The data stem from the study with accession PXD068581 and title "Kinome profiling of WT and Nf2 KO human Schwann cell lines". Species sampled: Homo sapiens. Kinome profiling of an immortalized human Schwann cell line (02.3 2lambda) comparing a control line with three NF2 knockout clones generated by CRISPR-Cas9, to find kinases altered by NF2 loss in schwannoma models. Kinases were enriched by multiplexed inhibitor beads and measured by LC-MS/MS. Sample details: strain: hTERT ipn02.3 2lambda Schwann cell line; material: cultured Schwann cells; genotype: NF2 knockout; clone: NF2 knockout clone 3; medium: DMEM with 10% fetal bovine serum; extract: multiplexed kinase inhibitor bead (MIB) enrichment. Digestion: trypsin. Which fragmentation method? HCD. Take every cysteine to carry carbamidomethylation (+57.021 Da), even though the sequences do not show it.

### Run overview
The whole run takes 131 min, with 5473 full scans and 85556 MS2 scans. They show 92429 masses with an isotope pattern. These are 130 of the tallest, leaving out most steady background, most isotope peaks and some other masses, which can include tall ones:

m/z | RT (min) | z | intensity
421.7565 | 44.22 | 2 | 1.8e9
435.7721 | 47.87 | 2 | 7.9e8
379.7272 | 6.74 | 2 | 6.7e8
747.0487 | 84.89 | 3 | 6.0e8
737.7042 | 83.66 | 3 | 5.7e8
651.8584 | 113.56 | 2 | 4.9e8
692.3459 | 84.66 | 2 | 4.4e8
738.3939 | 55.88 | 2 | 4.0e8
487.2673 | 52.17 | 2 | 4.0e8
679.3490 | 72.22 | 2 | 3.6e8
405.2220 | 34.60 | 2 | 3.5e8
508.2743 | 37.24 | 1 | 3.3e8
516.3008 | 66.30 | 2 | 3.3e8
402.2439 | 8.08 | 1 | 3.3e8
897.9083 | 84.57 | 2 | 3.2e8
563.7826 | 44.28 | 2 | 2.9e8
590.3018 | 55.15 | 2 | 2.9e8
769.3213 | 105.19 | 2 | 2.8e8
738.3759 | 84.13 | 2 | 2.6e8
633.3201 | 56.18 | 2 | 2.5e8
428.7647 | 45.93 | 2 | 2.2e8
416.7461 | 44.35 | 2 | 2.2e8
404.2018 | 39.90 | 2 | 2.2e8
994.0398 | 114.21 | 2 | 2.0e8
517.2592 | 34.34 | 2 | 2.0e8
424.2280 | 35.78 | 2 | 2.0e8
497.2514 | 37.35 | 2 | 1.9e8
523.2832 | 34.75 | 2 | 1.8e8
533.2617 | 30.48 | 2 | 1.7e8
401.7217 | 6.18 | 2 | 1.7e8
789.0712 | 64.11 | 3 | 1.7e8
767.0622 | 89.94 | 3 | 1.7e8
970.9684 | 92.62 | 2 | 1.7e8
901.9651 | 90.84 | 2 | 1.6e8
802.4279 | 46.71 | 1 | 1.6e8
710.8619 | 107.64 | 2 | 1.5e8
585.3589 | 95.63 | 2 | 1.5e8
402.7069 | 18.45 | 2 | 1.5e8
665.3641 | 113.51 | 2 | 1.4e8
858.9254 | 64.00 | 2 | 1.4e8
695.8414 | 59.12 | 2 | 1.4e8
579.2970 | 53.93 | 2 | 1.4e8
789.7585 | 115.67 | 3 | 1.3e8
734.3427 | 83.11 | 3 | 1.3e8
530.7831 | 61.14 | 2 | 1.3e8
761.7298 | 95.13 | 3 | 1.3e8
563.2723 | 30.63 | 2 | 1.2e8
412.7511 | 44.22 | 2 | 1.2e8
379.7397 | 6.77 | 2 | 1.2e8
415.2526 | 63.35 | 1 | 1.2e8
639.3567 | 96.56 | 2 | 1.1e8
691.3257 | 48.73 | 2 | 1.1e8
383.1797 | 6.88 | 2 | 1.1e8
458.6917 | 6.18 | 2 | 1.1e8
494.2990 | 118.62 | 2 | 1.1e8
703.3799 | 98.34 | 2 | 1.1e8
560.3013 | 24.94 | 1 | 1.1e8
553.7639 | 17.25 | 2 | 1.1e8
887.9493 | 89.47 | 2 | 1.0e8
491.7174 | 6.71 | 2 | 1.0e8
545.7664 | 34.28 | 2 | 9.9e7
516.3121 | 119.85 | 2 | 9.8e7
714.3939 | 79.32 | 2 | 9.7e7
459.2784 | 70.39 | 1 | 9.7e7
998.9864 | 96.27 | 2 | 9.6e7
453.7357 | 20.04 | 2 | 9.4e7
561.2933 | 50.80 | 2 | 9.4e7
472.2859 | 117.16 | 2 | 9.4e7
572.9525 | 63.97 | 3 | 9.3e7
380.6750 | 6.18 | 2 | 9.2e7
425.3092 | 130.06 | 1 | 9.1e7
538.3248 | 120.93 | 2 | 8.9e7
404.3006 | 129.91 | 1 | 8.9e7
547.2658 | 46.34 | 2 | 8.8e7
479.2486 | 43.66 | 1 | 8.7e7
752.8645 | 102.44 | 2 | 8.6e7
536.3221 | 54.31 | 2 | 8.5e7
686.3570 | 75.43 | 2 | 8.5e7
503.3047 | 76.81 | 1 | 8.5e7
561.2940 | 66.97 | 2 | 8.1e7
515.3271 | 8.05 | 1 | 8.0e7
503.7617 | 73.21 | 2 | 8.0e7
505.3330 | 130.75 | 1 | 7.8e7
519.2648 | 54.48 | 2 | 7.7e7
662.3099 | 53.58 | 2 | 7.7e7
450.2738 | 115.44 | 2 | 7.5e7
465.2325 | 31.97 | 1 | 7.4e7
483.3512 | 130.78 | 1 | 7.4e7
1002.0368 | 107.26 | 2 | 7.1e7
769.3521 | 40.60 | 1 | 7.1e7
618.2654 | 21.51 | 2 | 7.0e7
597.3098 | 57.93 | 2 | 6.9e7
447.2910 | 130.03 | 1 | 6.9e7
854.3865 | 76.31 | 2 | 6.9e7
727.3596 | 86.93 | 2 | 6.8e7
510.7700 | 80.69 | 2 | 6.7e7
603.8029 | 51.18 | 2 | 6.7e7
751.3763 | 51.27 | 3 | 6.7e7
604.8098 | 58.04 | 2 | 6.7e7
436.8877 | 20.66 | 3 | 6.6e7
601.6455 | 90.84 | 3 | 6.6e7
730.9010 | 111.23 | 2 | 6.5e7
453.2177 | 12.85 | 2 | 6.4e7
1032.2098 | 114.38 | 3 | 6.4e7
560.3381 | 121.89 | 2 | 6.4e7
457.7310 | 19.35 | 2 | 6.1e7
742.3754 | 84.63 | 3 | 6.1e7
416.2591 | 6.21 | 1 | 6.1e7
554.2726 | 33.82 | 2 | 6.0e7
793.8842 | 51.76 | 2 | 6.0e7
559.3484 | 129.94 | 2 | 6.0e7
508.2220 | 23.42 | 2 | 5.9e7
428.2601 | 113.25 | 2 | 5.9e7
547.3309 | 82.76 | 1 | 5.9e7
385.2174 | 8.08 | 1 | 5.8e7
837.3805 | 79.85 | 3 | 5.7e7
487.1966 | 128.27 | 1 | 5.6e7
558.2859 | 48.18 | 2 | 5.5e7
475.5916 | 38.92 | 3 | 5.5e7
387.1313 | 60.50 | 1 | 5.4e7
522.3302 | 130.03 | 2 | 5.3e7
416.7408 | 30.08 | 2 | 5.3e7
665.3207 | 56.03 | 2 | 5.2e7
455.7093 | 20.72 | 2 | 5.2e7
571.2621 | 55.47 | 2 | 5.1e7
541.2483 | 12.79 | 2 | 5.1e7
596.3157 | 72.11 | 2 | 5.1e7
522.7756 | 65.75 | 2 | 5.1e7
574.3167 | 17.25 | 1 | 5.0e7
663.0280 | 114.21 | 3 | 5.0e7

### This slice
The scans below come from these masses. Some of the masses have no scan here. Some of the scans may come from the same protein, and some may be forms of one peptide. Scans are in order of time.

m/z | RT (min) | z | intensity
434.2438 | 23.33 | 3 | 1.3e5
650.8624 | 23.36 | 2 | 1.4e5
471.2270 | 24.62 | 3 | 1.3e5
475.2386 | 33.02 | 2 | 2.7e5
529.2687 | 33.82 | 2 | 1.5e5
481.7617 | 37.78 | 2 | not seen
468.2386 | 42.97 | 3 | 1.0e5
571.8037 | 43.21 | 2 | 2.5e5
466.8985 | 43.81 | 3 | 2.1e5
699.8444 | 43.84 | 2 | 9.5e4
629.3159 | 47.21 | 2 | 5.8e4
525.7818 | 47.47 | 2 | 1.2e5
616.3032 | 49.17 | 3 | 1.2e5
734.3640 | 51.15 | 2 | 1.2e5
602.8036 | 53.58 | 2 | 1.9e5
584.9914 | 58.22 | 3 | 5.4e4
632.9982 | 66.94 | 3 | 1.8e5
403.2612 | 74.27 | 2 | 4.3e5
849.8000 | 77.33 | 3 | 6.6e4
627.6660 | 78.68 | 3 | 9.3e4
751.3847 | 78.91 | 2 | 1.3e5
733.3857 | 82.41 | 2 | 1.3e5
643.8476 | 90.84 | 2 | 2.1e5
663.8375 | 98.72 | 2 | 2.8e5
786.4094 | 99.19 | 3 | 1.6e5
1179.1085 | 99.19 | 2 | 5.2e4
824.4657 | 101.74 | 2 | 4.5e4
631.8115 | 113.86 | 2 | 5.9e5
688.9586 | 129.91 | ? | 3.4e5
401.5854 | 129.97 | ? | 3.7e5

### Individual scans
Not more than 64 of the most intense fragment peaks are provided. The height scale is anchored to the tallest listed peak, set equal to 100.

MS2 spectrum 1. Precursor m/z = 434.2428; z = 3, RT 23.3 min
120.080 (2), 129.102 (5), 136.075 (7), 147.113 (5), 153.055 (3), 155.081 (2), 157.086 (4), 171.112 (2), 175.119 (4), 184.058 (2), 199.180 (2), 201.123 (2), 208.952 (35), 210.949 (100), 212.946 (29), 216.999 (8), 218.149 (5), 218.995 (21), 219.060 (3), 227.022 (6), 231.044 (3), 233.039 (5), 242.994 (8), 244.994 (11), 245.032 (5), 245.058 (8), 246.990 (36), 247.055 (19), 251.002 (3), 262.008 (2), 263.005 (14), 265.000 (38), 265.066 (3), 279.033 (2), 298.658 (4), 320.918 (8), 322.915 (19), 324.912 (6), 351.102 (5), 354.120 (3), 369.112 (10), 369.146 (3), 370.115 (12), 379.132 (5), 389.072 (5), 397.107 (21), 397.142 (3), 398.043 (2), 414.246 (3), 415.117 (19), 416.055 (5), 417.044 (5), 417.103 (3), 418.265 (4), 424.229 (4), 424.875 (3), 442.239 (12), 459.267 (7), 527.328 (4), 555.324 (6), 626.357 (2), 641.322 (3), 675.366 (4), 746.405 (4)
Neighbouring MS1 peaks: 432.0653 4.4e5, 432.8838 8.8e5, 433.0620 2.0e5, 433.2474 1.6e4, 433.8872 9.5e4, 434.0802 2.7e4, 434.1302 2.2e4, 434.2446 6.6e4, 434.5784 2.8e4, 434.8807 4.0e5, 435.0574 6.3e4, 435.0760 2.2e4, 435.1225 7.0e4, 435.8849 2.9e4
Annotation: 147.113 y1+, 218.149 y2+, 418.265 y4+, 675.366 y6+, 746.405 y7+, 442.239 b4+, 555.324 b5+, 626.357 b6+, 129.102 y1-H2O+, 201.123 y2-NH3+, 424.229 b4-H2O+, 414.246 a4+, 527.328 a5+
Candidate sequences: {"RPSTIAEQTVAK": 0.90}

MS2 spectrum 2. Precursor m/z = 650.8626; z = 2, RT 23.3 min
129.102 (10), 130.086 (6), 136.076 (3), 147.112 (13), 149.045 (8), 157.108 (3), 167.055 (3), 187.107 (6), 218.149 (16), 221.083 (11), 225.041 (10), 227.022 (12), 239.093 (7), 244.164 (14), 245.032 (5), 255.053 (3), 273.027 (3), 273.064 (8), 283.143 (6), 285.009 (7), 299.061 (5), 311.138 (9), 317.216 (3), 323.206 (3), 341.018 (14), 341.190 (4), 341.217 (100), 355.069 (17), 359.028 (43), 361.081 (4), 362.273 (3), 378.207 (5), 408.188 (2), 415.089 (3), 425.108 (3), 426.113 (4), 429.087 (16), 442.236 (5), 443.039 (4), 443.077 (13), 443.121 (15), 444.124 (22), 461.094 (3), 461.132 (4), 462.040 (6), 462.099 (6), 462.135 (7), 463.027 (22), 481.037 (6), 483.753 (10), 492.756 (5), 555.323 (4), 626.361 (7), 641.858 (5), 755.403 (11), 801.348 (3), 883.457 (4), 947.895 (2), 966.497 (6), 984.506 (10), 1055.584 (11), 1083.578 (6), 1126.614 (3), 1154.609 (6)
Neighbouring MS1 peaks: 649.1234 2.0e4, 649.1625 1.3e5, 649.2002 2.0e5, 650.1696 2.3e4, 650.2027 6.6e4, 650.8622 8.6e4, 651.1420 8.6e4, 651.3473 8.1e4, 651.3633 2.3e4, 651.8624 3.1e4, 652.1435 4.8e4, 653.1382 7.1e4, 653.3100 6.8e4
The same neutral mass as scan 1, at another charge and at about the same time. Recurring here: that scan's b4+, b5+, b6+, y1+ and y2+.
Annotation: 147.112 y1+, 218.149 y2+, 317.216 y3+, 341.190 b3+, 442.236 b4+, 555.323 b5+, 626.361 b6+, 755.403 b7+, 378.207 b7++, 883.457 b8+, 984.506 b9+, 492.756 b9++, 1083.578 b10+, 1154.609 b11+, 129.102 y1-H2O+, 130.086 y1-NH3+, 1126.614 y11-H2O+, 966.497 b9-H2O+, 483.753 b9-H2O++, 1055.584 a10+, 641.858 parent-H2O++
Candidate sequences: {"RPSTIAEQTVAK": 0.99}

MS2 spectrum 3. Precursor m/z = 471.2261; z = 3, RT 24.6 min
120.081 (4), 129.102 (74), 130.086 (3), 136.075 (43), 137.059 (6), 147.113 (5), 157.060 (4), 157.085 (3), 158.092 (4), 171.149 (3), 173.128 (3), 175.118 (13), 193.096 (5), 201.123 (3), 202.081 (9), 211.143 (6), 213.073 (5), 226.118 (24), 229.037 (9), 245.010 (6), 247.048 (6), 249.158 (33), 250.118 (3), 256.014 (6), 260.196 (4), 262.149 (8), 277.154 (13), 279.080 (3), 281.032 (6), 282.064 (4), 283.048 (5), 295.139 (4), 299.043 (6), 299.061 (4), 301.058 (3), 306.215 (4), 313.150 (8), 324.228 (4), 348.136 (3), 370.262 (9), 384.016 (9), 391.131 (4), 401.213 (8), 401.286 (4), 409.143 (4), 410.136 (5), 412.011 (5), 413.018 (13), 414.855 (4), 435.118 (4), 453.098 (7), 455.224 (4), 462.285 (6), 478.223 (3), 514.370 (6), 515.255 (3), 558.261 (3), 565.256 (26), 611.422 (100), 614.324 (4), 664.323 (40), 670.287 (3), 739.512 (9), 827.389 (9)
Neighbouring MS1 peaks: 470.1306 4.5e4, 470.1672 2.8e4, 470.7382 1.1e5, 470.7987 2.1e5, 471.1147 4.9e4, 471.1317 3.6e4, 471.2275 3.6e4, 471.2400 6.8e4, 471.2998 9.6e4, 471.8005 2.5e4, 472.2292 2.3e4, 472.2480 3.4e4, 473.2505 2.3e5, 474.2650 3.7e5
Annotation: 175.118 y1+, 401.213 y3+, 515.255 y4+, 614.324 y5+, 670.287 b6+, 158.092 y1-NH3+, 120.081 imm F
Candidate sequences: {"AFHNEAQVNPER": 0.65}
Probably co-isolated: SNKPIILR [z=2] - 202.081 b2+, 401.286 y3+, 514.370 y4+, 611.422 y5+, 739.512 y6+

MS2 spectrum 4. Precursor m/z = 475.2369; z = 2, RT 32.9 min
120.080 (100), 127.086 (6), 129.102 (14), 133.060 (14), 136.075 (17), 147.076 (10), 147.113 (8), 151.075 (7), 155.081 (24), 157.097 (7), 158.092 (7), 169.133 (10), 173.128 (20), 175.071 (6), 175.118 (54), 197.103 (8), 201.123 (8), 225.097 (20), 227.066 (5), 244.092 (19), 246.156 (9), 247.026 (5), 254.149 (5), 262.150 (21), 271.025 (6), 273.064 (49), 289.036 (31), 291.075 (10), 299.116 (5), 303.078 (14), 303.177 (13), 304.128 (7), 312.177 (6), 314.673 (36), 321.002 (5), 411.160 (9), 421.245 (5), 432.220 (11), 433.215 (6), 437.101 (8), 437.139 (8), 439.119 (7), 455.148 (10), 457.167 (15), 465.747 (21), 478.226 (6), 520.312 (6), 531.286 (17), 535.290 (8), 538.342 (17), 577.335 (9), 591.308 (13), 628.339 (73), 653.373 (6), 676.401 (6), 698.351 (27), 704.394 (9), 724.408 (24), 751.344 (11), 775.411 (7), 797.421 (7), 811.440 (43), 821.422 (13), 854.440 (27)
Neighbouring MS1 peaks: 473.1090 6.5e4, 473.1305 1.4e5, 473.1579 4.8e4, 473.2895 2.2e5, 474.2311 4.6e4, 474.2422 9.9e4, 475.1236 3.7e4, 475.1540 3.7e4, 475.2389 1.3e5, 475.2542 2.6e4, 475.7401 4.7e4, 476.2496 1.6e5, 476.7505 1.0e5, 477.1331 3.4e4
Annotation: 175.118 y1+, 303.177 y2+, 432.220 y3+, 531.286 y4+, 628.339 y5+, 314.673 y5++, 775.411 y6+, 175.071 b2+, 158.092 y1-NH3+, 304.128 b3-H2O+, 147.076 a2+, 120.080 imm F
Candidate sequences: {"SSFPVEQR": 0.99}

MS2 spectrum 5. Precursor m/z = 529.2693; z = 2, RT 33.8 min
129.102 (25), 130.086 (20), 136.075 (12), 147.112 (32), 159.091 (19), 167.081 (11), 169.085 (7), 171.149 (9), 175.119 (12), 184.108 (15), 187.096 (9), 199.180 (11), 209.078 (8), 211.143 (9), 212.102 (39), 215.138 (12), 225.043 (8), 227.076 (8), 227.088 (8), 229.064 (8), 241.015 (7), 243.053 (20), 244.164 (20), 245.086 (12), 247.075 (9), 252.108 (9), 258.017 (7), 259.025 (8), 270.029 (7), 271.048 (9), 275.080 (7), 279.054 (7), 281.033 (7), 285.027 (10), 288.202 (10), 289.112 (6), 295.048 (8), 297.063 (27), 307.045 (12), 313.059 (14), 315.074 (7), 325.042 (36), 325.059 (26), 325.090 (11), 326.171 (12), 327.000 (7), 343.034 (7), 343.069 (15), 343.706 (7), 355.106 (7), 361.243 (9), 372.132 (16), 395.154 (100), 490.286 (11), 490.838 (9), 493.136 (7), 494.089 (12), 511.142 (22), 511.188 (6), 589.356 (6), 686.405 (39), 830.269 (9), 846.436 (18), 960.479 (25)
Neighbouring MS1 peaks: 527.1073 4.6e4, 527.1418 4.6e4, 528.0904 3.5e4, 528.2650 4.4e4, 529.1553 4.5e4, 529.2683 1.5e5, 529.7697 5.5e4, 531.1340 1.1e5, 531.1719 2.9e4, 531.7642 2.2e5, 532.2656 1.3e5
Annotation: 147.112 y1+, 361.243 y3+, 490.286 y4+, 589.356 y5+, 686.405 y6+, 343.706 y6++, 846.436 y7+, 960.479 y8+, 212.102 b2+, 372.132 b3+, 129.102 y1-H2O+, 130.086 y1-NH3+, 355.106 b3-NH3+, 184.108 a2+, 326.171 internal-PVE
Candidate sequences: {"PNCPVETLK": 0.99}

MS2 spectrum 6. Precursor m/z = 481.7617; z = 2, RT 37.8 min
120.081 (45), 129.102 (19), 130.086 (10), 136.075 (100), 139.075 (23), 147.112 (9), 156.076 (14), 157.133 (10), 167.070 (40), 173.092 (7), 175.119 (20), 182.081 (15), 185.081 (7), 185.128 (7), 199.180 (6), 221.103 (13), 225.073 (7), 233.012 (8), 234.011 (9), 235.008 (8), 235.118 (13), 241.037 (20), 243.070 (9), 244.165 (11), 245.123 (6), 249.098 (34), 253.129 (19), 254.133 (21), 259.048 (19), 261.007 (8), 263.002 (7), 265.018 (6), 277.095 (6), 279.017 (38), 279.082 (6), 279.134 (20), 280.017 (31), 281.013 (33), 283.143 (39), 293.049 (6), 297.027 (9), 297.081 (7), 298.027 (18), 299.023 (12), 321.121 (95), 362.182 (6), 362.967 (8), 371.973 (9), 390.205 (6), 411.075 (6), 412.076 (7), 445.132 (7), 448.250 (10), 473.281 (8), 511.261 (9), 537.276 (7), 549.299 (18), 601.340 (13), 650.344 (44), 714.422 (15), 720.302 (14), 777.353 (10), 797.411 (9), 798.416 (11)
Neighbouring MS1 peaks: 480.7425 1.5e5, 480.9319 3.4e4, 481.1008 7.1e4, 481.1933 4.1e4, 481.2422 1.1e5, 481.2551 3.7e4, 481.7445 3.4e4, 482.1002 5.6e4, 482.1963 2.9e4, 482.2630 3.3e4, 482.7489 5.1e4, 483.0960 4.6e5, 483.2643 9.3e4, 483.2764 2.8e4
Annotation: 175.119 y1+, 473.281 y4+, 601.340 y5+, 714.422 y6+, 249.098 b2+, 362.182 b3+, 221.103 a2+
Candidate sequences: {"(-17.03)-QHLQNLAR": 0.90}

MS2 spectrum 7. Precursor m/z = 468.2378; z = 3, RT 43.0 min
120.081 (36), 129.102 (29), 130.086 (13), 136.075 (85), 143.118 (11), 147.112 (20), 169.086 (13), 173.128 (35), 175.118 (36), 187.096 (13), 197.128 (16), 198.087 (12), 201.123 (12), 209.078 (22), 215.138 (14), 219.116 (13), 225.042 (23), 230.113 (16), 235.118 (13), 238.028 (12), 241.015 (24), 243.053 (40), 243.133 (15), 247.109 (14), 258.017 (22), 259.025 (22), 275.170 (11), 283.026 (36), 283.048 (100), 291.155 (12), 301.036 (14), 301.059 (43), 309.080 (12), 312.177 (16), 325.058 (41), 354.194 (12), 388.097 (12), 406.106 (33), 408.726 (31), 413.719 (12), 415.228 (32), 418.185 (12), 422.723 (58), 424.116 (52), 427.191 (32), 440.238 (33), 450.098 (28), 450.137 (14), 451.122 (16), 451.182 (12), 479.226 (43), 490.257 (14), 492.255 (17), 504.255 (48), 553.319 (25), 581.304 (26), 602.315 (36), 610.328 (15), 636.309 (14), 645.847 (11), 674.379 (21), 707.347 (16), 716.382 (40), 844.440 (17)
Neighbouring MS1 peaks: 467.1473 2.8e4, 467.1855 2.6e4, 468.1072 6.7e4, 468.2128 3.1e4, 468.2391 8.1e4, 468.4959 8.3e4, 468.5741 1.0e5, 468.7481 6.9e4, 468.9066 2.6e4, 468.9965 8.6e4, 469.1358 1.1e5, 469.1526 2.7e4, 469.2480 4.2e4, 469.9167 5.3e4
Annotation: 175.118 y1+, 312.177 y2+, 440.238 y3+, 553.319 y4+, 716.382 y5+, 844.440 y6+, 422.723 y6++, 198.087 b2-H2O+, 136.075 imm Y
Candidate sequences: {"QSLETQYLQHR": 0.99}

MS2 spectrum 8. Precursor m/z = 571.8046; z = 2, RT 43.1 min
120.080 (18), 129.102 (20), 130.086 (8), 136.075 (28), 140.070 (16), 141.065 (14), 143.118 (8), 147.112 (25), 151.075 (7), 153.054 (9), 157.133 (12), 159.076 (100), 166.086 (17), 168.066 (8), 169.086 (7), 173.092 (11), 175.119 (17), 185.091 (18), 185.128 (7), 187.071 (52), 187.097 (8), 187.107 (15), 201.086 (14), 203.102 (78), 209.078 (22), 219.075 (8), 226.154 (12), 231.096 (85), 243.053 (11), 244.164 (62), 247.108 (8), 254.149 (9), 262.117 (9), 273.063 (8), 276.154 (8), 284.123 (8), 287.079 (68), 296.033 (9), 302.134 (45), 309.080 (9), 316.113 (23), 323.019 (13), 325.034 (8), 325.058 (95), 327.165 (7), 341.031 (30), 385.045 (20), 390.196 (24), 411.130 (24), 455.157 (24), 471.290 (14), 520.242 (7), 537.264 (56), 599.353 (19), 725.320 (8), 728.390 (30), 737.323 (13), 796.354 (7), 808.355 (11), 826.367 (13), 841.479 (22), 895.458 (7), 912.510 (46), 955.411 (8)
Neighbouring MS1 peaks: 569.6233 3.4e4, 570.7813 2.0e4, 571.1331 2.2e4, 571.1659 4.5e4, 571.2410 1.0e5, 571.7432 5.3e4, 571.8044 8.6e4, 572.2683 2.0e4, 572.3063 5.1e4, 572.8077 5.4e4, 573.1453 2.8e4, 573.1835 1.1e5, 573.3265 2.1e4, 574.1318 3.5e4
Annotation: 147.112 y1+, 244.164 y2+, 471.290 y5+, 599.353 y6+, 728.390 y7+, 841.479 y8+, 912.510 y9+, 231.096 b2+, 302.134 b3+, 129.102 y1-H2O+, 130.086 y1-NH3+, 226.154 y2-H2O+, 284.123 b3-H2O+, 203.102 a2+
Candidate sequences: {"TEALEQGGLPK": 0.99}

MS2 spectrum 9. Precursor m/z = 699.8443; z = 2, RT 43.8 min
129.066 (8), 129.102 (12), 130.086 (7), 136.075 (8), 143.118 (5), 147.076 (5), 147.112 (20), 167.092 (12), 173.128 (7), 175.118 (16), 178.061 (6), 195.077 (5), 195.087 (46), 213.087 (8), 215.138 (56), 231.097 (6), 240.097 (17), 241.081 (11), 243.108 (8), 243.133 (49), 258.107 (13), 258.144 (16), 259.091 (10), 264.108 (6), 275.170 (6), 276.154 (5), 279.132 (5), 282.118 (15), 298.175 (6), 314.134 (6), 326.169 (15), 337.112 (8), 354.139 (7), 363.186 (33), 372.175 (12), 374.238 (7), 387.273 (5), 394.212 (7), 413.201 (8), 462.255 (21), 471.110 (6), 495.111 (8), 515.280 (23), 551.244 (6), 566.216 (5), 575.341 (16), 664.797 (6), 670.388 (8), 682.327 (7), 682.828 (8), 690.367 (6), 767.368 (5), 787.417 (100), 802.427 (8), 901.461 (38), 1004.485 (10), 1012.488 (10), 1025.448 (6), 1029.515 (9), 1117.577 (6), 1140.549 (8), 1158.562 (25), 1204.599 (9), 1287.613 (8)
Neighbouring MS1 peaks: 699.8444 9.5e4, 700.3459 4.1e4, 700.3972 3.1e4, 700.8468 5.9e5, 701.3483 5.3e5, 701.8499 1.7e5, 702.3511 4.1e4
Annotation: 147.112 y1+, 275.170 y2+, 374.238 y3+, 802.427 y7+, 1004.485 y9+, 1117.577 y10+, 1204.599 y11+, 195.087 b2+, 282.118 b3+, 767.368 b8+, 1025.448 b10+, 129.102 y1-H2O+, 130.086 y1-NH3+, 258.144 y2-NH3+, 264.108 b3-H2O+, 167.092 a2+, 372.175 internal-LEE
Candidate sequences: {"GHSLSDGLEEVQK": 0.99}

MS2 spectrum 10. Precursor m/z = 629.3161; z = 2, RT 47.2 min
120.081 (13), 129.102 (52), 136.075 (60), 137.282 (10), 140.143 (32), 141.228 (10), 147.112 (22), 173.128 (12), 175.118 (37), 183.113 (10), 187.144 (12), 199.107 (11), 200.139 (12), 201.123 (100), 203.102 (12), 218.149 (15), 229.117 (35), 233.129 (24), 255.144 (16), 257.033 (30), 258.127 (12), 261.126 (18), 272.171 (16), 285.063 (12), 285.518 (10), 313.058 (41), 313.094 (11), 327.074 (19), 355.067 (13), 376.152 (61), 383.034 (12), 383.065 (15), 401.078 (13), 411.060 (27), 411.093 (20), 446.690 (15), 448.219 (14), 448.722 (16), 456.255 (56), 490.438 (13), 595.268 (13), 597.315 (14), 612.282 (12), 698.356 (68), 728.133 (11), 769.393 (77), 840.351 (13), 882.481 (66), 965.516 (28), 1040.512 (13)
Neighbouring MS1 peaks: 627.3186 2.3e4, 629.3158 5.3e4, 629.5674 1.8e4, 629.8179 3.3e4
Annotation: 175.118 y1+, 272.171 y2+, 456.255 y4+, 698.356 y6+, 769.393 y7+, 882.481 y8+, 229.117 b2+, 376.152 b3+, 255.144 y2-NH3+, 965.516 y9-CH4SO+, 201.123 a2+, 597.315 parent-CH4SO++, 233.129 internal-IM(+15.99)-CO, 261.126 internal-IM(+15.99)
Candidate sequences: {"DIM(+15.99)LANQPSPR": 0.99}

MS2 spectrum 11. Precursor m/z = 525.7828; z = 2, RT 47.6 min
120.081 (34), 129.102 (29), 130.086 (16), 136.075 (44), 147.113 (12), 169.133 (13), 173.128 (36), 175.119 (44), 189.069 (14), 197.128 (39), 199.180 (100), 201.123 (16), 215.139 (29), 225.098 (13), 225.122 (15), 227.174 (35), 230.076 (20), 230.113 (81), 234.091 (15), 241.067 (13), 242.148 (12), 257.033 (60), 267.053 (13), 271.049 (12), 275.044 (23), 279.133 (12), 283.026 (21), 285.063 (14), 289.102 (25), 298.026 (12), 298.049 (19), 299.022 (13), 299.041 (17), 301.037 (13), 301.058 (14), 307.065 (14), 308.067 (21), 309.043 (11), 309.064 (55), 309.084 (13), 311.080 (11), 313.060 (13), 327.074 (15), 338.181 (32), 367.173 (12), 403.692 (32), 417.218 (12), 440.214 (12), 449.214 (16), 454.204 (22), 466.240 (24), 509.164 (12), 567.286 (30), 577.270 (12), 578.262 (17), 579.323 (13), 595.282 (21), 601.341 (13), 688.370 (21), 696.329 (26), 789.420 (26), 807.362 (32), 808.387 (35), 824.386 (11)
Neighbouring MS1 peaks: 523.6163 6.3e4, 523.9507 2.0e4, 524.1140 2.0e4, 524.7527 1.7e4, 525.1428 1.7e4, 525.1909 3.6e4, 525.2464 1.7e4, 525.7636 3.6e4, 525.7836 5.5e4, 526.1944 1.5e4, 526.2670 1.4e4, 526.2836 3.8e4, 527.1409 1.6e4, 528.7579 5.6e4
Annotation: 230.113 y2+, 367.173 y3+, 454.204 y4+, 567.286 y5+, 696.329 y6+, 824.386 y7+, 227.174 b2+, 807.362 y7-NH3+, 403.692 y7-H2O++, 199.180 a2+, 338.181 internal-LSH
Candidate sequences: {"LLQELSHPN": 0.95}

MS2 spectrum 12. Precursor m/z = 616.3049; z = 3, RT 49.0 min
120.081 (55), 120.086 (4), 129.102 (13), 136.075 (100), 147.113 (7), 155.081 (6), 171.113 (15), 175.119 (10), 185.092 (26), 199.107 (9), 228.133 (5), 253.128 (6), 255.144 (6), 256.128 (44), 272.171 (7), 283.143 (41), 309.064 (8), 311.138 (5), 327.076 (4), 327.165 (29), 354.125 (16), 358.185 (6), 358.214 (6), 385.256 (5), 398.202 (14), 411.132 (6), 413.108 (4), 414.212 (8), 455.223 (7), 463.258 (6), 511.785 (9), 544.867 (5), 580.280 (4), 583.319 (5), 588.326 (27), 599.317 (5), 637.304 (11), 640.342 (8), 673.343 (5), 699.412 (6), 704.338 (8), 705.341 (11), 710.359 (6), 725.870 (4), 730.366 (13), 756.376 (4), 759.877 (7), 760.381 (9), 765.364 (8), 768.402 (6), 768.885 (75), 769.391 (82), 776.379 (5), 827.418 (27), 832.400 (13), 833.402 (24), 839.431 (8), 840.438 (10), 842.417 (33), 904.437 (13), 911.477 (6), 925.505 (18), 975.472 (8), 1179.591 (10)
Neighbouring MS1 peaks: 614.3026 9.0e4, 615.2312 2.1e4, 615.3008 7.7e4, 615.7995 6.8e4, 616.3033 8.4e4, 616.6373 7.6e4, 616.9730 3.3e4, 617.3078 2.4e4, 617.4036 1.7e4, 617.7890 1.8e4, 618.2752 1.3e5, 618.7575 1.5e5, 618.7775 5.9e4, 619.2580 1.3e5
Annotation: 175.119 y1+, 272.171 y2+, 385.256 y3+, 673.343 y5+, 730.366 y6+, 827.418 y7+, 414.212 y7++, 1179.591 y11+, 768.885 y14++, 842.417 y15++, 311.138 b2+, 765.364 b6+, 255.144 y2-NH3+, 759.877 y14-H2O++, 760.381 y14-NH3++, 283.143 a2+, 155.081 internal-PG, 171.113 internal-PT-CO, 199.107 internal-PT, 256.128 internal-GPT, 358.185 internal-SNR, 120.081 imm F, 136.075 imm Y, 769.391 y14++ iso1
Candidate sequences: {"YFSNRPGPTPGCQLPR": 0.99}

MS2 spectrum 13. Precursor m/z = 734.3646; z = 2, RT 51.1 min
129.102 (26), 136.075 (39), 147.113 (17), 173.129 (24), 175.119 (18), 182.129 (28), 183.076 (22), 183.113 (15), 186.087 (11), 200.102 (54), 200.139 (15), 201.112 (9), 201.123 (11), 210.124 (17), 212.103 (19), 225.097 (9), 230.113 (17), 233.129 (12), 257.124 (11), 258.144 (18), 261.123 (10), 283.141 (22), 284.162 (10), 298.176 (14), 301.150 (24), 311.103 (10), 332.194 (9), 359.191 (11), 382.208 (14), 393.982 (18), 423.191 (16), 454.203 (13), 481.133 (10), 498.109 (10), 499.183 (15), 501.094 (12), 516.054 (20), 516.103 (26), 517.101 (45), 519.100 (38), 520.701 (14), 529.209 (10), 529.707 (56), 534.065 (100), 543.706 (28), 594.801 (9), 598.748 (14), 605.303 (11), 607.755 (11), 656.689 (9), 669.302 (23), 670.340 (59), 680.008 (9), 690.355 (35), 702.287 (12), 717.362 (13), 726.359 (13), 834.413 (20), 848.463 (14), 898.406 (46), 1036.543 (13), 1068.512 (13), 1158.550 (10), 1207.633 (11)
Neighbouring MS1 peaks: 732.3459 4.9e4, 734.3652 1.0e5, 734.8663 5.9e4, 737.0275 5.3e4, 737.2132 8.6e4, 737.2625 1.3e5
Annotation: 230.113 y2+, 454.203 y4+, 702.287 y6+, 898.406 y8+, 1068.512 y10+, 200.102 b2+, 301.150 b3+, 212.103 y2-H2O+, 834.413 y8-CH4SO+, 183.076 b2-NH3+, 283.141 b3-H2O+, 382.208 b4-H2O+
Candidate sequences: {"AQTVGLPVTM(+15.99)HSPN": 0.99}

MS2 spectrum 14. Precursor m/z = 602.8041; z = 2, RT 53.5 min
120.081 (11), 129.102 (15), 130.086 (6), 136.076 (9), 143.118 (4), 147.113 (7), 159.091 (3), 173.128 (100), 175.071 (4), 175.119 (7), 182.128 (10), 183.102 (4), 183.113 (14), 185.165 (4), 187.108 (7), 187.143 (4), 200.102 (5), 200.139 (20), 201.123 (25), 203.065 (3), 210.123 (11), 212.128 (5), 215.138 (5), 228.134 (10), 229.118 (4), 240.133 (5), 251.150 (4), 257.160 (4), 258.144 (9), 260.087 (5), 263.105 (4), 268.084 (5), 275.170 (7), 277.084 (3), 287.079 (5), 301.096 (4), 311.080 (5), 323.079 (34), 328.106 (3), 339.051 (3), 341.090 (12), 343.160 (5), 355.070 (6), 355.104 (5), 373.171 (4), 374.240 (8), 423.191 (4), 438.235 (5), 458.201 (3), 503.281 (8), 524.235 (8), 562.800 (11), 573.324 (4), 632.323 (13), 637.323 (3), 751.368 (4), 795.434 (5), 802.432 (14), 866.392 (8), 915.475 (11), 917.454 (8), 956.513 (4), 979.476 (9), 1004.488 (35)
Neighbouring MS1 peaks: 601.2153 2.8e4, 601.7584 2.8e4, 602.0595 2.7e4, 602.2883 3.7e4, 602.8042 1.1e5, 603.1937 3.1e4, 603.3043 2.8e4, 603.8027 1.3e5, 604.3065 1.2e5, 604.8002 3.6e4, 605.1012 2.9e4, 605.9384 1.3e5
Relative to scan 9, this peptide measures about 194.08 Da lighter. The peaks in common include that scan's y1+, y2+, y3+, y7+ and y9+.
Annotation: 147.113 y1+, 275.170 y2+, 374.240 y3+, 503.281 y4+, 632.323 y5+, 802.432 y7+, 917.454 y8+, 1004.488 y9+, 201.123 b2+, 129.102 y1-H2O+, 130.086 y1-NH3+, 257.160 y2-H2O+, 258.144 y2-NH3+, 183.113 b2-H2O+, 173.128 a2+, 175.071 internal-SD-CO, 200.139 internal-VQ-CO, 203.065 internal-SD, 228.134 internal-VQ, 229.118 internal-EV, 260.087 internal-SDG, 373.171 internal-LSDG
Candidate sequences: {"SLSDGLEEVQK": 0.99}

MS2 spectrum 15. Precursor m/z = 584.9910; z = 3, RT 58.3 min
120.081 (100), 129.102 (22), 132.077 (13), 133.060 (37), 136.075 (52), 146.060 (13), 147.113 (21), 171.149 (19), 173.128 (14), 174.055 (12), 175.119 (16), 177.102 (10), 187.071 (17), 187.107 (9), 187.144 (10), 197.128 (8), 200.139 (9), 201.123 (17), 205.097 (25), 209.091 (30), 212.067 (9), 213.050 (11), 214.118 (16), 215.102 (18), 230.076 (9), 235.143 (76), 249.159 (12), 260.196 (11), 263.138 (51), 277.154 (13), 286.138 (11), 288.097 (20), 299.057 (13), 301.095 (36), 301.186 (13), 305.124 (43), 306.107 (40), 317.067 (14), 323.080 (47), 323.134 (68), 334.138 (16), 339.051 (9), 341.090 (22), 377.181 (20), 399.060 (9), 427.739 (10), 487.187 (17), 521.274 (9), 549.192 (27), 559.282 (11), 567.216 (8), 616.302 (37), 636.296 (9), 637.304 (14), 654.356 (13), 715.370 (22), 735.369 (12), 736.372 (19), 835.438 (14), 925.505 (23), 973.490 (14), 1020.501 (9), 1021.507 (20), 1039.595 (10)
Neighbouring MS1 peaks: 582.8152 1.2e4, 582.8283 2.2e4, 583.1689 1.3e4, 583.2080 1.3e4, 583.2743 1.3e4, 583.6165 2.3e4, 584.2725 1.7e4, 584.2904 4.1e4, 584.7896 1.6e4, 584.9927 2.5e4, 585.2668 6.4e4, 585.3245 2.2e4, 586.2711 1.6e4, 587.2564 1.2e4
Annotation: 147.113 y1+, 559.282 y6+, 616.302 y7+, 715.370 y8+, 654.356 b6+, 427.739 b8++, 925.505 b9+, 129.102 y1-H2O+, 187.107 y2-NH3+, 197.128 b2-H2O+, 187.144 a2+
Candidate sequences: {"TLRPGEVTALVGPNGSGK": 0.90}

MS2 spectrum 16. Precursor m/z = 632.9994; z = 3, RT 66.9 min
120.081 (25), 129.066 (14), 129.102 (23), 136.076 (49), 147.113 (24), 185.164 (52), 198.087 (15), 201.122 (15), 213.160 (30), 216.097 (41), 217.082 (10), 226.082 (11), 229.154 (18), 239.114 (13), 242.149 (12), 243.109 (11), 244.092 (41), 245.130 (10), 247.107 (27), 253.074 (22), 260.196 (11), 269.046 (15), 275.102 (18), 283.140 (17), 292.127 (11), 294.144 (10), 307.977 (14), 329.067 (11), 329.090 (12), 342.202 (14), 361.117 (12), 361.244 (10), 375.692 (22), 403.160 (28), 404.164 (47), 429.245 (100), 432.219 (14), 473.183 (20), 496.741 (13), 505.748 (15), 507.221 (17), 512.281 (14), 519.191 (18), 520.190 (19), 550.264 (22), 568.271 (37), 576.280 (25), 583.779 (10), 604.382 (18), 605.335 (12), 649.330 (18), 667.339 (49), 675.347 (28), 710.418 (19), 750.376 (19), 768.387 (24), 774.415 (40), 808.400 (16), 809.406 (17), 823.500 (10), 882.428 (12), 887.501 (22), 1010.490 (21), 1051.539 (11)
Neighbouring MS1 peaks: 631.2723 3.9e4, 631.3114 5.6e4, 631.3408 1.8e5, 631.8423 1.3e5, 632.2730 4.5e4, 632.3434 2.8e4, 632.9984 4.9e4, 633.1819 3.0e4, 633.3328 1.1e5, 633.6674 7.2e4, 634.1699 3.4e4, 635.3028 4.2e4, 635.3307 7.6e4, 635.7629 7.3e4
Annotation: 147.113 y1+, 429.245 y5+, 576.280 y6+, 675.347 y7+, 774.415 y8+, 887.501 y9+, 239.114 b2+, 568.271 b5+, 667.339 b6+, 768.387 b7+, 882.428 b8+, 1010.490 b9+, 505.748 b9++, 129.102 y1-H2O+, 512.281 y6-CH4SO+, 710.418 y8-CH4SO+, 823.500 y9-CH4SO+, 550.264 b5-H2O+, 649.330 b6-H2O+, 750.376 b7-H2O+, 375.692 b7-H2O++, 496.741 b9-H2O++, 283.140 internal-PGAG
Candidate sequences: {"HTLSEVTNQLVVM(+15.99)PGAGK": 0.99}

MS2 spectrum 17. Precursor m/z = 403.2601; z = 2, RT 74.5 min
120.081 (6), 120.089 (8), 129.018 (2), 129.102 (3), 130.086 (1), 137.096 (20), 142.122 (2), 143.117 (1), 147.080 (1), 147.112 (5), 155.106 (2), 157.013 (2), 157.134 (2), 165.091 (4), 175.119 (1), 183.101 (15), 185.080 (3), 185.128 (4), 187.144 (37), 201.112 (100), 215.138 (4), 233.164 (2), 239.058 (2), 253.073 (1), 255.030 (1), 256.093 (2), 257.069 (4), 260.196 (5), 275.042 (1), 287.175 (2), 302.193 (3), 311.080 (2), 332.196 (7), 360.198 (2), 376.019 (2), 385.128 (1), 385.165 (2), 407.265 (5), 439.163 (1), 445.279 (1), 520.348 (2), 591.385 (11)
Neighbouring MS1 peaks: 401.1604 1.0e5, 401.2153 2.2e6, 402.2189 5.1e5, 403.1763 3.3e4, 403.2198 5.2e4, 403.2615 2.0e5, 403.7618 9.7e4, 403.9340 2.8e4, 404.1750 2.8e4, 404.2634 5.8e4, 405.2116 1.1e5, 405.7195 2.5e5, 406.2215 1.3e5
Annotation: 147.112 y1+, 260.196 y2+, 520.348 y4+, 591.385 y5+, 215.138 b2+, 129.102 y1-H2O+, 130.086 y1-NH3+, 187.144 a2+, 332.196 internal-IAF, 445.279 internal-IAFL, 120.081 imm F
Candidate sequences: {"TIAFLLK": 0.90}

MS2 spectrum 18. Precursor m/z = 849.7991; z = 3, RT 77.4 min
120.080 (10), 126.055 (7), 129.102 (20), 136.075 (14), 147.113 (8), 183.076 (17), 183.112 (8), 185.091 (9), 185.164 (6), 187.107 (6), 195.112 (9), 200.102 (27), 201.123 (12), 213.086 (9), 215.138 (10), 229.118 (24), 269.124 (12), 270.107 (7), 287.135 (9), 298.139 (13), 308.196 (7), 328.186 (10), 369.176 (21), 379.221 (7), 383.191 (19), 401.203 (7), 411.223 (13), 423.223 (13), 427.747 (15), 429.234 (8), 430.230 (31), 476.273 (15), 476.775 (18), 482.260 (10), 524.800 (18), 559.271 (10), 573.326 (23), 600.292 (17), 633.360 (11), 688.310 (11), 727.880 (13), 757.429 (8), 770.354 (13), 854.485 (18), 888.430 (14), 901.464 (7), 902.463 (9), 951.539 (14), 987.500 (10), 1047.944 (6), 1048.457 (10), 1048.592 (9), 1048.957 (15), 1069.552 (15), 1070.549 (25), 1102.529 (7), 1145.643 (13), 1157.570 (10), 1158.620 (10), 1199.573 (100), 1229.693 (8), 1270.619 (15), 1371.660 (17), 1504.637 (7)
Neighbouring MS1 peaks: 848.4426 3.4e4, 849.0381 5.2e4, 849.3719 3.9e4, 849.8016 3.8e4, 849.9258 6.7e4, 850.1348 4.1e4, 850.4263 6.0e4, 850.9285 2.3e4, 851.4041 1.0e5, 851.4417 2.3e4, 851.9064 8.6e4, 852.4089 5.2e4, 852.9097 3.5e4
Annotation: 757.429 y7+, 379.221 y7++, 854.485 y8+, 427.747 y8++, 951.539 y9+, 476.273 y9++, 1048.592 y10+, 524.800 y10++, 573.326 y11++, 476.775 y9++ iso1
Candidate sequences: {"AAPPLPTQLQQQQPPPPPPPPPPR with an M+1 precursor": 0.85}

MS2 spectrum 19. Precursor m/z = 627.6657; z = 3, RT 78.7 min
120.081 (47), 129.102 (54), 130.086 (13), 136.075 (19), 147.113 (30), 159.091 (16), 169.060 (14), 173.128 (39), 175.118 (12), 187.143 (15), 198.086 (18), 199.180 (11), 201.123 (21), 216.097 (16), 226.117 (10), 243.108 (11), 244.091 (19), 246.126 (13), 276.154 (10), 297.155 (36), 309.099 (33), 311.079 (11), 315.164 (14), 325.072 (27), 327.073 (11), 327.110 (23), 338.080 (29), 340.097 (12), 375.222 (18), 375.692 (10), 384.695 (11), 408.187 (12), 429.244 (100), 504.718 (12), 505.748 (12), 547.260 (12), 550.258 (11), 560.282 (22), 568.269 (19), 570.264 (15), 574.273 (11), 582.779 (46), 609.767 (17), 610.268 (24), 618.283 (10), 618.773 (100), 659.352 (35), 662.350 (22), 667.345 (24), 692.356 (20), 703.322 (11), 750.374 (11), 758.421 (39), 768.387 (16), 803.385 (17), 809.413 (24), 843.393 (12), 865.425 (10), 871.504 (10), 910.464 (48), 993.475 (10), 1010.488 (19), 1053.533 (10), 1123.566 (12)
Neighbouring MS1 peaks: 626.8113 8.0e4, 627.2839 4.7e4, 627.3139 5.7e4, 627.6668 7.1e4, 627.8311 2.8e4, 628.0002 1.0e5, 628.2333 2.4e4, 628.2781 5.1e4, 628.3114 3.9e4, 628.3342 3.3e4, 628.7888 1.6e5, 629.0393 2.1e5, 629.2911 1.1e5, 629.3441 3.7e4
Compared with scan 16, this peptide measures about 16.00 Da lighter. Shared peaks include scan 16's b5+, b6+, b7+, b9+, b9++, y1+ and y5+. Shifted by that mass: scan 16's y6+ to 560.282, y7+ to 659.352, y8+ to 758.421, y9+ to 871.504.
Annotation: 147.113 y1+, 429.244 y5+, 560.282 y6+, 659.352 y7+, 758.421 y8+, 871.504 y9+, 568.269 b5+, 667.345 b6+, 768.387 b7+, 384.695 b7++, 1010.488 b9+, 505.748 b9++, 1123.566 b10+, 129.102 y1-H2O+, 130.086 y1-NH3+, 315.164 y4-NH3+, 550.258 b5-H2O+, 750.374 b7-H2O+, 375.692 b7-H2O++, 226.117 internal-PGA
Candidate sequences: {"HTLSEVTNQLVVMPGAGK": 0.99}

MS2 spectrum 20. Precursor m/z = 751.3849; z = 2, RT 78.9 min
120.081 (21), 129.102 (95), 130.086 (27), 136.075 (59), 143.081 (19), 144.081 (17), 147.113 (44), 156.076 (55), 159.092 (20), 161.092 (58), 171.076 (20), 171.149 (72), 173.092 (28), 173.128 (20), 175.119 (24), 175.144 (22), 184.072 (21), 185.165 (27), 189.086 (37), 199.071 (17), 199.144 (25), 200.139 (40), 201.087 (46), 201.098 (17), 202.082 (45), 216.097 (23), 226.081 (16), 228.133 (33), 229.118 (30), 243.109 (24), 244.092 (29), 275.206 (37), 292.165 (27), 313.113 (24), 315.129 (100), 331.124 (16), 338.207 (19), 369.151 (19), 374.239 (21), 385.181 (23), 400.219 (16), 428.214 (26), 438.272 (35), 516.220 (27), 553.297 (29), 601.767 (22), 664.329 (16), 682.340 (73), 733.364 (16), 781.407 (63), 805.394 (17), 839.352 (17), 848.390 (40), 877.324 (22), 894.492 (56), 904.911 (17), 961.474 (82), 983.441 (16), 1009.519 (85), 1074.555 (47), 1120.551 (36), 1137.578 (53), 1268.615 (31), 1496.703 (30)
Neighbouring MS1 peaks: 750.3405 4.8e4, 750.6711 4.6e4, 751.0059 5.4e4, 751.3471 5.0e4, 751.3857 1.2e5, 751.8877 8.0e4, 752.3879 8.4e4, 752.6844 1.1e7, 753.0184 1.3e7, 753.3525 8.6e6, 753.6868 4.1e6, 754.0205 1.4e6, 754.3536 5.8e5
Annotation: 147.113 y1+, 374.239 y3+, 733.364 y6+, 848.390 y7+, 961.474 y8+, 1074.555 y9+, 201.087 b2+, 315.129 b3+, 428.214 b4+, 129.102 y1-H2O+, 130.086 y1-NH3+, 173.092 a2+, 400.219 a4+
Candidate sequences: {"AENLLLDNNMNIK": 0.99}

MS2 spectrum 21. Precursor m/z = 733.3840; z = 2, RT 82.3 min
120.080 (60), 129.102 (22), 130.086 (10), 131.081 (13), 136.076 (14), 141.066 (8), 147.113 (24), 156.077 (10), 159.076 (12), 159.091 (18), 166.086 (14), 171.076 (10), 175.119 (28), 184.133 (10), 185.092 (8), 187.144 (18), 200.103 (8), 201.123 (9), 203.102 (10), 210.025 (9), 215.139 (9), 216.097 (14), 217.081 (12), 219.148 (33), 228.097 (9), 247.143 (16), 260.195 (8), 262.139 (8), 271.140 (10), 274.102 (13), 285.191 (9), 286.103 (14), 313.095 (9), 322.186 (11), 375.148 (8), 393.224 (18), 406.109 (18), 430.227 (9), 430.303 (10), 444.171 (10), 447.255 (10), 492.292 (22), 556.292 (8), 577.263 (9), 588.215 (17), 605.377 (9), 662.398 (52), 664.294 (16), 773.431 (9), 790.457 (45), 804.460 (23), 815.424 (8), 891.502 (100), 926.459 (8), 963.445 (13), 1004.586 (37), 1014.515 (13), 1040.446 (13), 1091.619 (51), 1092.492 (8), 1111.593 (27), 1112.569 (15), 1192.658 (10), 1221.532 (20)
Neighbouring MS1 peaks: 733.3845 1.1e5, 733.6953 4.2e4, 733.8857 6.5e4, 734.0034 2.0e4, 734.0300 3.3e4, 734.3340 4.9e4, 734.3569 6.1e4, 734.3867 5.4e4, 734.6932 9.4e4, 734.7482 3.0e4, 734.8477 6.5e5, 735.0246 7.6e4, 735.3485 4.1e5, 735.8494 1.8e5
Annotation: 175.119 y1+, 322.186 y2+, 393.224 y3+, 492.292 y4+, 605.377 y5+, 662.398 y6+, 790.457 y7+, 891.502 y8+, 1004.586 y9+, 1091.619 y10+, 1192.658 y11+, 159.076 b2+, 274.102 b3+, 375.148 b4+, 773.431 y7-NH3+, 141.066 b2-H2O+, 444.171 b5-H2O+, 131.081 a2+, 187.144 internal-LT-CO, 201.123 internal-SL, 215.139 internal-LT, 217.081 internal-DT, 430.227 internal-SLTQ, 120.080 imm F
Candidate sequences: {"ASDTSLTQGIVAFR": 0.99}
Probably co-isolated: VFEEDALSWEDK [z=2] - 147.113 y1+, 247.143 b2+, 262.139 y2+, 577.263 y4+, 664.294 y5+, 963.445 y8+, 1221.532 y10+

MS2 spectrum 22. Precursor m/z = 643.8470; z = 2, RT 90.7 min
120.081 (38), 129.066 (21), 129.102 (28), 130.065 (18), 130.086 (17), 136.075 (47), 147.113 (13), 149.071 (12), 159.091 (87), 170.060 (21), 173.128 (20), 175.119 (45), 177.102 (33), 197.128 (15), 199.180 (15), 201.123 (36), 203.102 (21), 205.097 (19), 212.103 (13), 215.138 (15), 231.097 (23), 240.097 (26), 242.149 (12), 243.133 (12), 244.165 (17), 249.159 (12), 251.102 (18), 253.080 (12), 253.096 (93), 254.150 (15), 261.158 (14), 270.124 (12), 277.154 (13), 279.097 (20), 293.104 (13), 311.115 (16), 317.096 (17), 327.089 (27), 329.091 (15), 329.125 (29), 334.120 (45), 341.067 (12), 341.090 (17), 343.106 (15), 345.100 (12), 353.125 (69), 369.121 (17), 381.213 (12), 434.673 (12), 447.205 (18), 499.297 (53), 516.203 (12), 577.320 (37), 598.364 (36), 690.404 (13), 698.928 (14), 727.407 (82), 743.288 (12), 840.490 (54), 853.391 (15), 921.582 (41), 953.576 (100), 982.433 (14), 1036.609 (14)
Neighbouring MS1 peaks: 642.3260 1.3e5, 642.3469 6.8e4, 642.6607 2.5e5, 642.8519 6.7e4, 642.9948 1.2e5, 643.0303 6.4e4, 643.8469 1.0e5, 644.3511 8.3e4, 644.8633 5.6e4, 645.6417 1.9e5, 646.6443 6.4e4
Annotation: 175.119 y1+, 499.297 y4+, 598.364 y5+, 727.407 y6+, 840.490 y7+, 953.576 y8+, 334.120 b2+, 447.205 b3+, 1036.609 y9-CH4SO+, 270.124 b2-CH4SO+, 159.091 imm W
Candidate sequences: {"WM(+15.99)LIEVPVQR": 0.99}

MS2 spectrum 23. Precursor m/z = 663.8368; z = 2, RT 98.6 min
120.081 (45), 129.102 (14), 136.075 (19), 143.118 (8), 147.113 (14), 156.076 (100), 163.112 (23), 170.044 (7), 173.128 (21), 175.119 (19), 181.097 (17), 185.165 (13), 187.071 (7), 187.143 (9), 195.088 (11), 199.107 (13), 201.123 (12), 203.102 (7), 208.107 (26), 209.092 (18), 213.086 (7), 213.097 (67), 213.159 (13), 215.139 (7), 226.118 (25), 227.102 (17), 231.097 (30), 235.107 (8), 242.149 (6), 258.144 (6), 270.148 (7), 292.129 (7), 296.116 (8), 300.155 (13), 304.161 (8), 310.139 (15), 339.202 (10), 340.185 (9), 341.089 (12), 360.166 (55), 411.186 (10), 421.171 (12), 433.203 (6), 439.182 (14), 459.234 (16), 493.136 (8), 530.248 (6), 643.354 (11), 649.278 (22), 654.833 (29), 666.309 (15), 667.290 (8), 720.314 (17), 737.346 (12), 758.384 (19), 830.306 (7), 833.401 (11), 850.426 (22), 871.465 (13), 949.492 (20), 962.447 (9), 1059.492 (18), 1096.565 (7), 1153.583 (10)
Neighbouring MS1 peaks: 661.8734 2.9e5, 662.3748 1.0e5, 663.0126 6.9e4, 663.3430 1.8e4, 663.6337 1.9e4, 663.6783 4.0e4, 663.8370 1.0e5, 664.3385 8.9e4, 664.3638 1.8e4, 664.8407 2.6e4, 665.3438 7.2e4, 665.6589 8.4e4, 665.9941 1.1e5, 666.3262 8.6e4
Annotation: 156.076 y1+, 213.097 y2+, 360.166 y3+, 459.234 y4+, 643.354 y6+, 758.384 y7+, 871.465 y8+, 226.118 b2+, 195.088 y2-H2O+, 208.107 b2-H2O+, 209.092 b2-NH3+, 310.139 b3-NH3+, 439.182 b4-NH3+, 666.309 b6-H2O+, 667.290 b6-NH3+, 737.346 b7-H2O+, 850.426 b8-H2O+, 949.492 b9-H2O+, 1096.565 b10-H2O+, 1153.583 b11-H2O+, 654.833 parent-H2O++, 181.097 internal-PT-H2O, 185.165 internal-LV-CO, 187.071 internal-DA, 199.107 internal-PT, 203.102 internal-TE-CO, 213.086 internal-TE-H2O, 213.159 internal-LV, 231.097 internal-TE, 300.155 internal-LDA, 120.081 imm F
Candidate sequences: {"QPTELDALVFGH": 0.99}

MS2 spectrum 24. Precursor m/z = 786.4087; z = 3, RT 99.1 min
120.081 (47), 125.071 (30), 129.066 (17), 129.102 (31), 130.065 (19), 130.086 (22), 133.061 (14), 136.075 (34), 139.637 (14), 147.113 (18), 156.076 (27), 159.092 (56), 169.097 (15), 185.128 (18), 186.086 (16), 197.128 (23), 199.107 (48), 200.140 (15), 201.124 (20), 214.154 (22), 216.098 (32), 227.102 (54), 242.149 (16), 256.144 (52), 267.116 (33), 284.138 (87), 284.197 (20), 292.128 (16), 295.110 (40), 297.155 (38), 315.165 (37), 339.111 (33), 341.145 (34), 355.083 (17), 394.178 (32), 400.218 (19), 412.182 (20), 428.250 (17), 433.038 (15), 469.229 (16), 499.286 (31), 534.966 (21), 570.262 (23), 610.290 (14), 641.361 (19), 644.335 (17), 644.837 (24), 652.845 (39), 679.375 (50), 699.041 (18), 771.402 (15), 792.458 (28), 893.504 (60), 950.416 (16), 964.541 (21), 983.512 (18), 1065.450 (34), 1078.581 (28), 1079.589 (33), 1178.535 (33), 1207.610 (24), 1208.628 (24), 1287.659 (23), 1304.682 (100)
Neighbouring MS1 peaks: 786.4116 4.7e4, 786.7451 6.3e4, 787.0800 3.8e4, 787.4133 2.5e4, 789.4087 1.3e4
Annotation: 147.113 y1+, 679.375 y5+, 792.458 y6+, 893.504 y7+, 964.541 y8+, 1078.581 y9+, 1304.682 y11+, 652.845 y11++, 315.165 b3+, 428.250 b4+, 499.286 b5+, 641.361 b7+, 129.102 y1-H2O+, 130.086 y1-NH3+, 1287.659 y11-NH3+, 644.335 y11-NH3++, 169.097 b2-H2O+, 297.155 b3-H2O+, 341.145 internal-PEN, 400.218 internal-SQIA, 412.182 internal-PENA, 136.075 imm Y, 159.092 imm W, 644.837 y11-NH3++ iso1, 1079.589 y9+ iso1
Candidate sequences: {"VSQIAAAEPWPENATLYQQLK": 0.99}

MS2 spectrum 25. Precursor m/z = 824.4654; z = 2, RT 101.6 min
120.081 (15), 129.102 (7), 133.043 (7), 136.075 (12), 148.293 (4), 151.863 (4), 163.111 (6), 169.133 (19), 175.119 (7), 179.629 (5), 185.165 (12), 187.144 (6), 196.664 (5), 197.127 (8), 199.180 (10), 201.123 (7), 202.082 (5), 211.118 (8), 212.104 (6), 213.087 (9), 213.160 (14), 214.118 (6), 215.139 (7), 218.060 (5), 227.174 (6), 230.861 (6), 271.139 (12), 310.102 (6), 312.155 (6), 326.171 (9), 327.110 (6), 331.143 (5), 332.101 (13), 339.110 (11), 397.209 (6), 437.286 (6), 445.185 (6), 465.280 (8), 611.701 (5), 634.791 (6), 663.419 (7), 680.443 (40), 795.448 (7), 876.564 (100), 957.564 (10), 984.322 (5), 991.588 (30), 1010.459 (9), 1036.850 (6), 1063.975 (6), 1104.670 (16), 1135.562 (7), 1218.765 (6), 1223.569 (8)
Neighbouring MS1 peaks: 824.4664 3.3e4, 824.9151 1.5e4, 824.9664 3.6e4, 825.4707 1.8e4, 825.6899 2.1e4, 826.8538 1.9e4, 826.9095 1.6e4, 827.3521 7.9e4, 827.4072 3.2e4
Annotation: 175.119 y1+, 680.443 y6+, 876.564 y8+, 991.588 y9+, 1104.670 y10+, 214.118 b2+, 271.139 b3+, 663.419 y6-NH3+, 312.155 internal-DPV, 326.171 internal-LDP, 331.143 internal-GCL, 332.101 internal-NGC, 445.185 internal-NGCL, 133.043 imm C(cam)
Candidate sequences: {"VNGCLLDPVPPVLVR": 0.99}

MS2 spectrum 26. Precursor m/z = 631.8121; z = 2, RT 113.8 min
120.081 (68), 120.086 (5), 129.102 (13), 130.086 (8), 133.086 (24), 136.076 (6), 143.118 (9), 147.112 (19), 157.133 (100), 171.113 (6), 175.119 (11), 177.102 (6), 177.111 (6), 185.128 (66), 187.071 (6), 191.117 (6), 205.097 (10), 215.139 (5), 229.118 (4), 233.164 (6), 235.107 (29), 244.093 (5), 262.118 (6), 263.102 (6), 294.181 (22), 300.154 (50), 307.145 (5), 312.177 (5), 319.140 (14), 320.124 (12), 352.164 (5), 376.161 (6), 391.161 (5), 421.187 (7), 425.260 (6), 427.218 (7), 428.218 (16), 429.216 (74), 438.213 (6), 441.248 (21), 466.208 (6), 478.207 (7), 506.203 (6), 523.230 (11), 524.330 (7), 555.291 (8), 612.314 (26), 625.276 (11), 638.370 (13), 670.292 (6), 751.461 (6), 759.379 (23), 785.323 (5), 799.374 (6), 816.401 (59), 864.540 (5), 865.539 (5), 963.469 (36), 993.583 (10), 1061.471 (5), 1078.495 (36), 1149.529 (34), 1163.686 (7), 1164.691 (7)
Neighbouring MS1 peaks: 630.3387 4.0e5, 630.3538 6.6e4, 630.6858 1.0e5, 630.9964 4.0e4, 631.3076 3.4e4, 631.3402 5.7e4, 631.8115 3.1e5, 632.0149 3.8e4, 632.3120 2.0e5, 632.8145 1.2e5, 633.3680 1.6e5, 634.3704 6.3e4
Annotation: 147.112 y1+, 294.181 y2+, 441.248 y3+, 555.291 y4+, 612.314 y5+, 759.379 y6+, 816.401 y7+, 963.469 y8+, 1078.495 y9+, 1149.529 y10+, 185.128 b2+, 300.154 b3+, 129.102 y1-H2O+, 130.086 y1-NH3+, 799.374 y7-NH3+, 1061.471 y9-NH3+, 429.216 b4-H2O+, 157.133 a2+, 177.102 internal-FG-CO, 187.071 internal-AD, 205.097 internal-FG, 235.107 internal-DF-CO, 262.118 internal-NF, 263.102 internal-DF, 319.140 internal-FGN, 320.124 internal-DFG, 352.164 internal-FGF, 376.161 internal-GFGN, 391.161 internal-ADFG, 466.208 internal-FGNF, 120.081 imm F
Candidate sequences: {"IADFGFGNFFK": 0.99}
Probably co-isolated: IGSDQDLGIELLNVLHR [z=3] - 171.113 b2+, 175.119 y1+, 312.177 y2+, 425.260 y3+, 524.330 y4+, 638.370 y5+, 864.540 y7+, 993.583 y8+, 1163.686 y10+

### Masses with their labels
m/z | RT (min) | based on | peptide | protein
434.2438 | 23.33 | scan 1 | RPSTIAEQTVAK | SIK2
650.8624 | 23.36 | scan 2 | RPSTIAEQTVAK | SIK2
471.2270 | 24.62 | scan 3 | AFHNEAQVNPER (uncertain) | TCP1, if the peptide is right
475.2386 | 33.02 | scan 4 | SSFPVEQR | SIK2
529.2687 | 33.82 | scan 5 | PNCPVETLK | CDK7
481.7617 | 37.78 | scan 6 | (-17.03)-QHLQNLAR | SIK2
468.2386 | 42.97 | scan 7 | QSLETQYLQHR | SIK2
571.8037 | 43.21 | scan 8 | TEALEQGGLPK | CDK7
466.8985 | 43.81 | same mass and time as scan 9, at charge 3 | GHSLSDGLEEVQK | MTX2
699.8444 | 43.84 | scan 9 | GHSLSDGLEEVQK | MTX2
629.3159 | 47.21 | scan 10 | DIM(+15.99)LANQPSPR | SIK2
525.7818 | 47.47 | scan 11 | LLQELSHPN | CDK7
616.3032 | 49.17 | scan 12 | YFSNRPGPTPGCQLPR | CDK7
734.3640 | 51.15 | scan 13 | AQTVGLPVTM(+15.99)HSPN | SIK2
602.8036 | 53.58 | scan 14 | SLSDGLEEVQK | MTX2
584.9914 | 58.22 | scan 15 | TLRPGEVTALVGPNGSGK | TAP1 (or a close relative)
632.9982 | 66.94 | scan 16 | HTLSEVTNQLVVM(+15.99)PGAGK | SIK2
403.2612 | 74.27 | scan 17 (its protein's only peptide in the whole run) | TIAFLLK | MIPOL1 (rests on one peptide)
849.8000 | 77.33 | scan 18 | AAPPLPTQLQQQQPPPPPPPPPPR with an M+1 precursor | SIK2
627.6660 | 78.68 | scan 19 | HTLSEVTNQLVVMPGAGK | SIK2
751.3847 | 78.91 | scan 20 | AENLLLDNNMNIK | SIK2
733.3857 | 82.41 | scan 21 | ASDTSLTQGIVAFR | SIK2
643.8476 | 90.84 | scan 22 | WM(+15.99)LIEVPVQR | SIK2
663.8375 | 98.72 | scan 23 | QPTELDALVFGH | MTX2
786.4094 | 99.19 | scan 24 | VSQIAAAEPWPENATLYQQLK | MTX2
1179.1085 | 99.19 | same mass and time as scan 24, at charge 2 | VSQIAAAEPWPENATLYQQLK | MTX2
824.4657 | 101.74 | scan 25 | VNGCLLDPVPPVLVR | SIK2
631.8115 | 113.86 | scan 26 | IADFGFGNFFK | SIK2
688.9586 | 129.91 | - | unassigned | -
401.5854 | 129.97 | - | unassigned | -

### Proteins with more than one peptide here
- Scans 1, 2, 4, 6, 7, 10, 13, 16, 18, 19, 20, 21, 22, 25 and 26: 13 peptides of Serine/threonine-protein kinase SIK2 (SIK2, Q9H0K1). These scans cover residues 145-168, 270-279, 342-349, 356-381, 423-437, 483-500, 537-547, 586-607, 673-683 and 810-833 of its 926 residues.
- Scans 5, 8, 11 and 12: 4 peptides of Cyclin-dependent kinase 7 (CDK7, P50613). These scans cover residues 65-73, 294-318 and 332-342 of its 346 residues.
- Scans 9, 14, 23 and 24: 4 peptides of Metaxin-2 (MTX2, O75431). These scans cover residues 9-29, 96-108 and 207-218 of its 263 residues.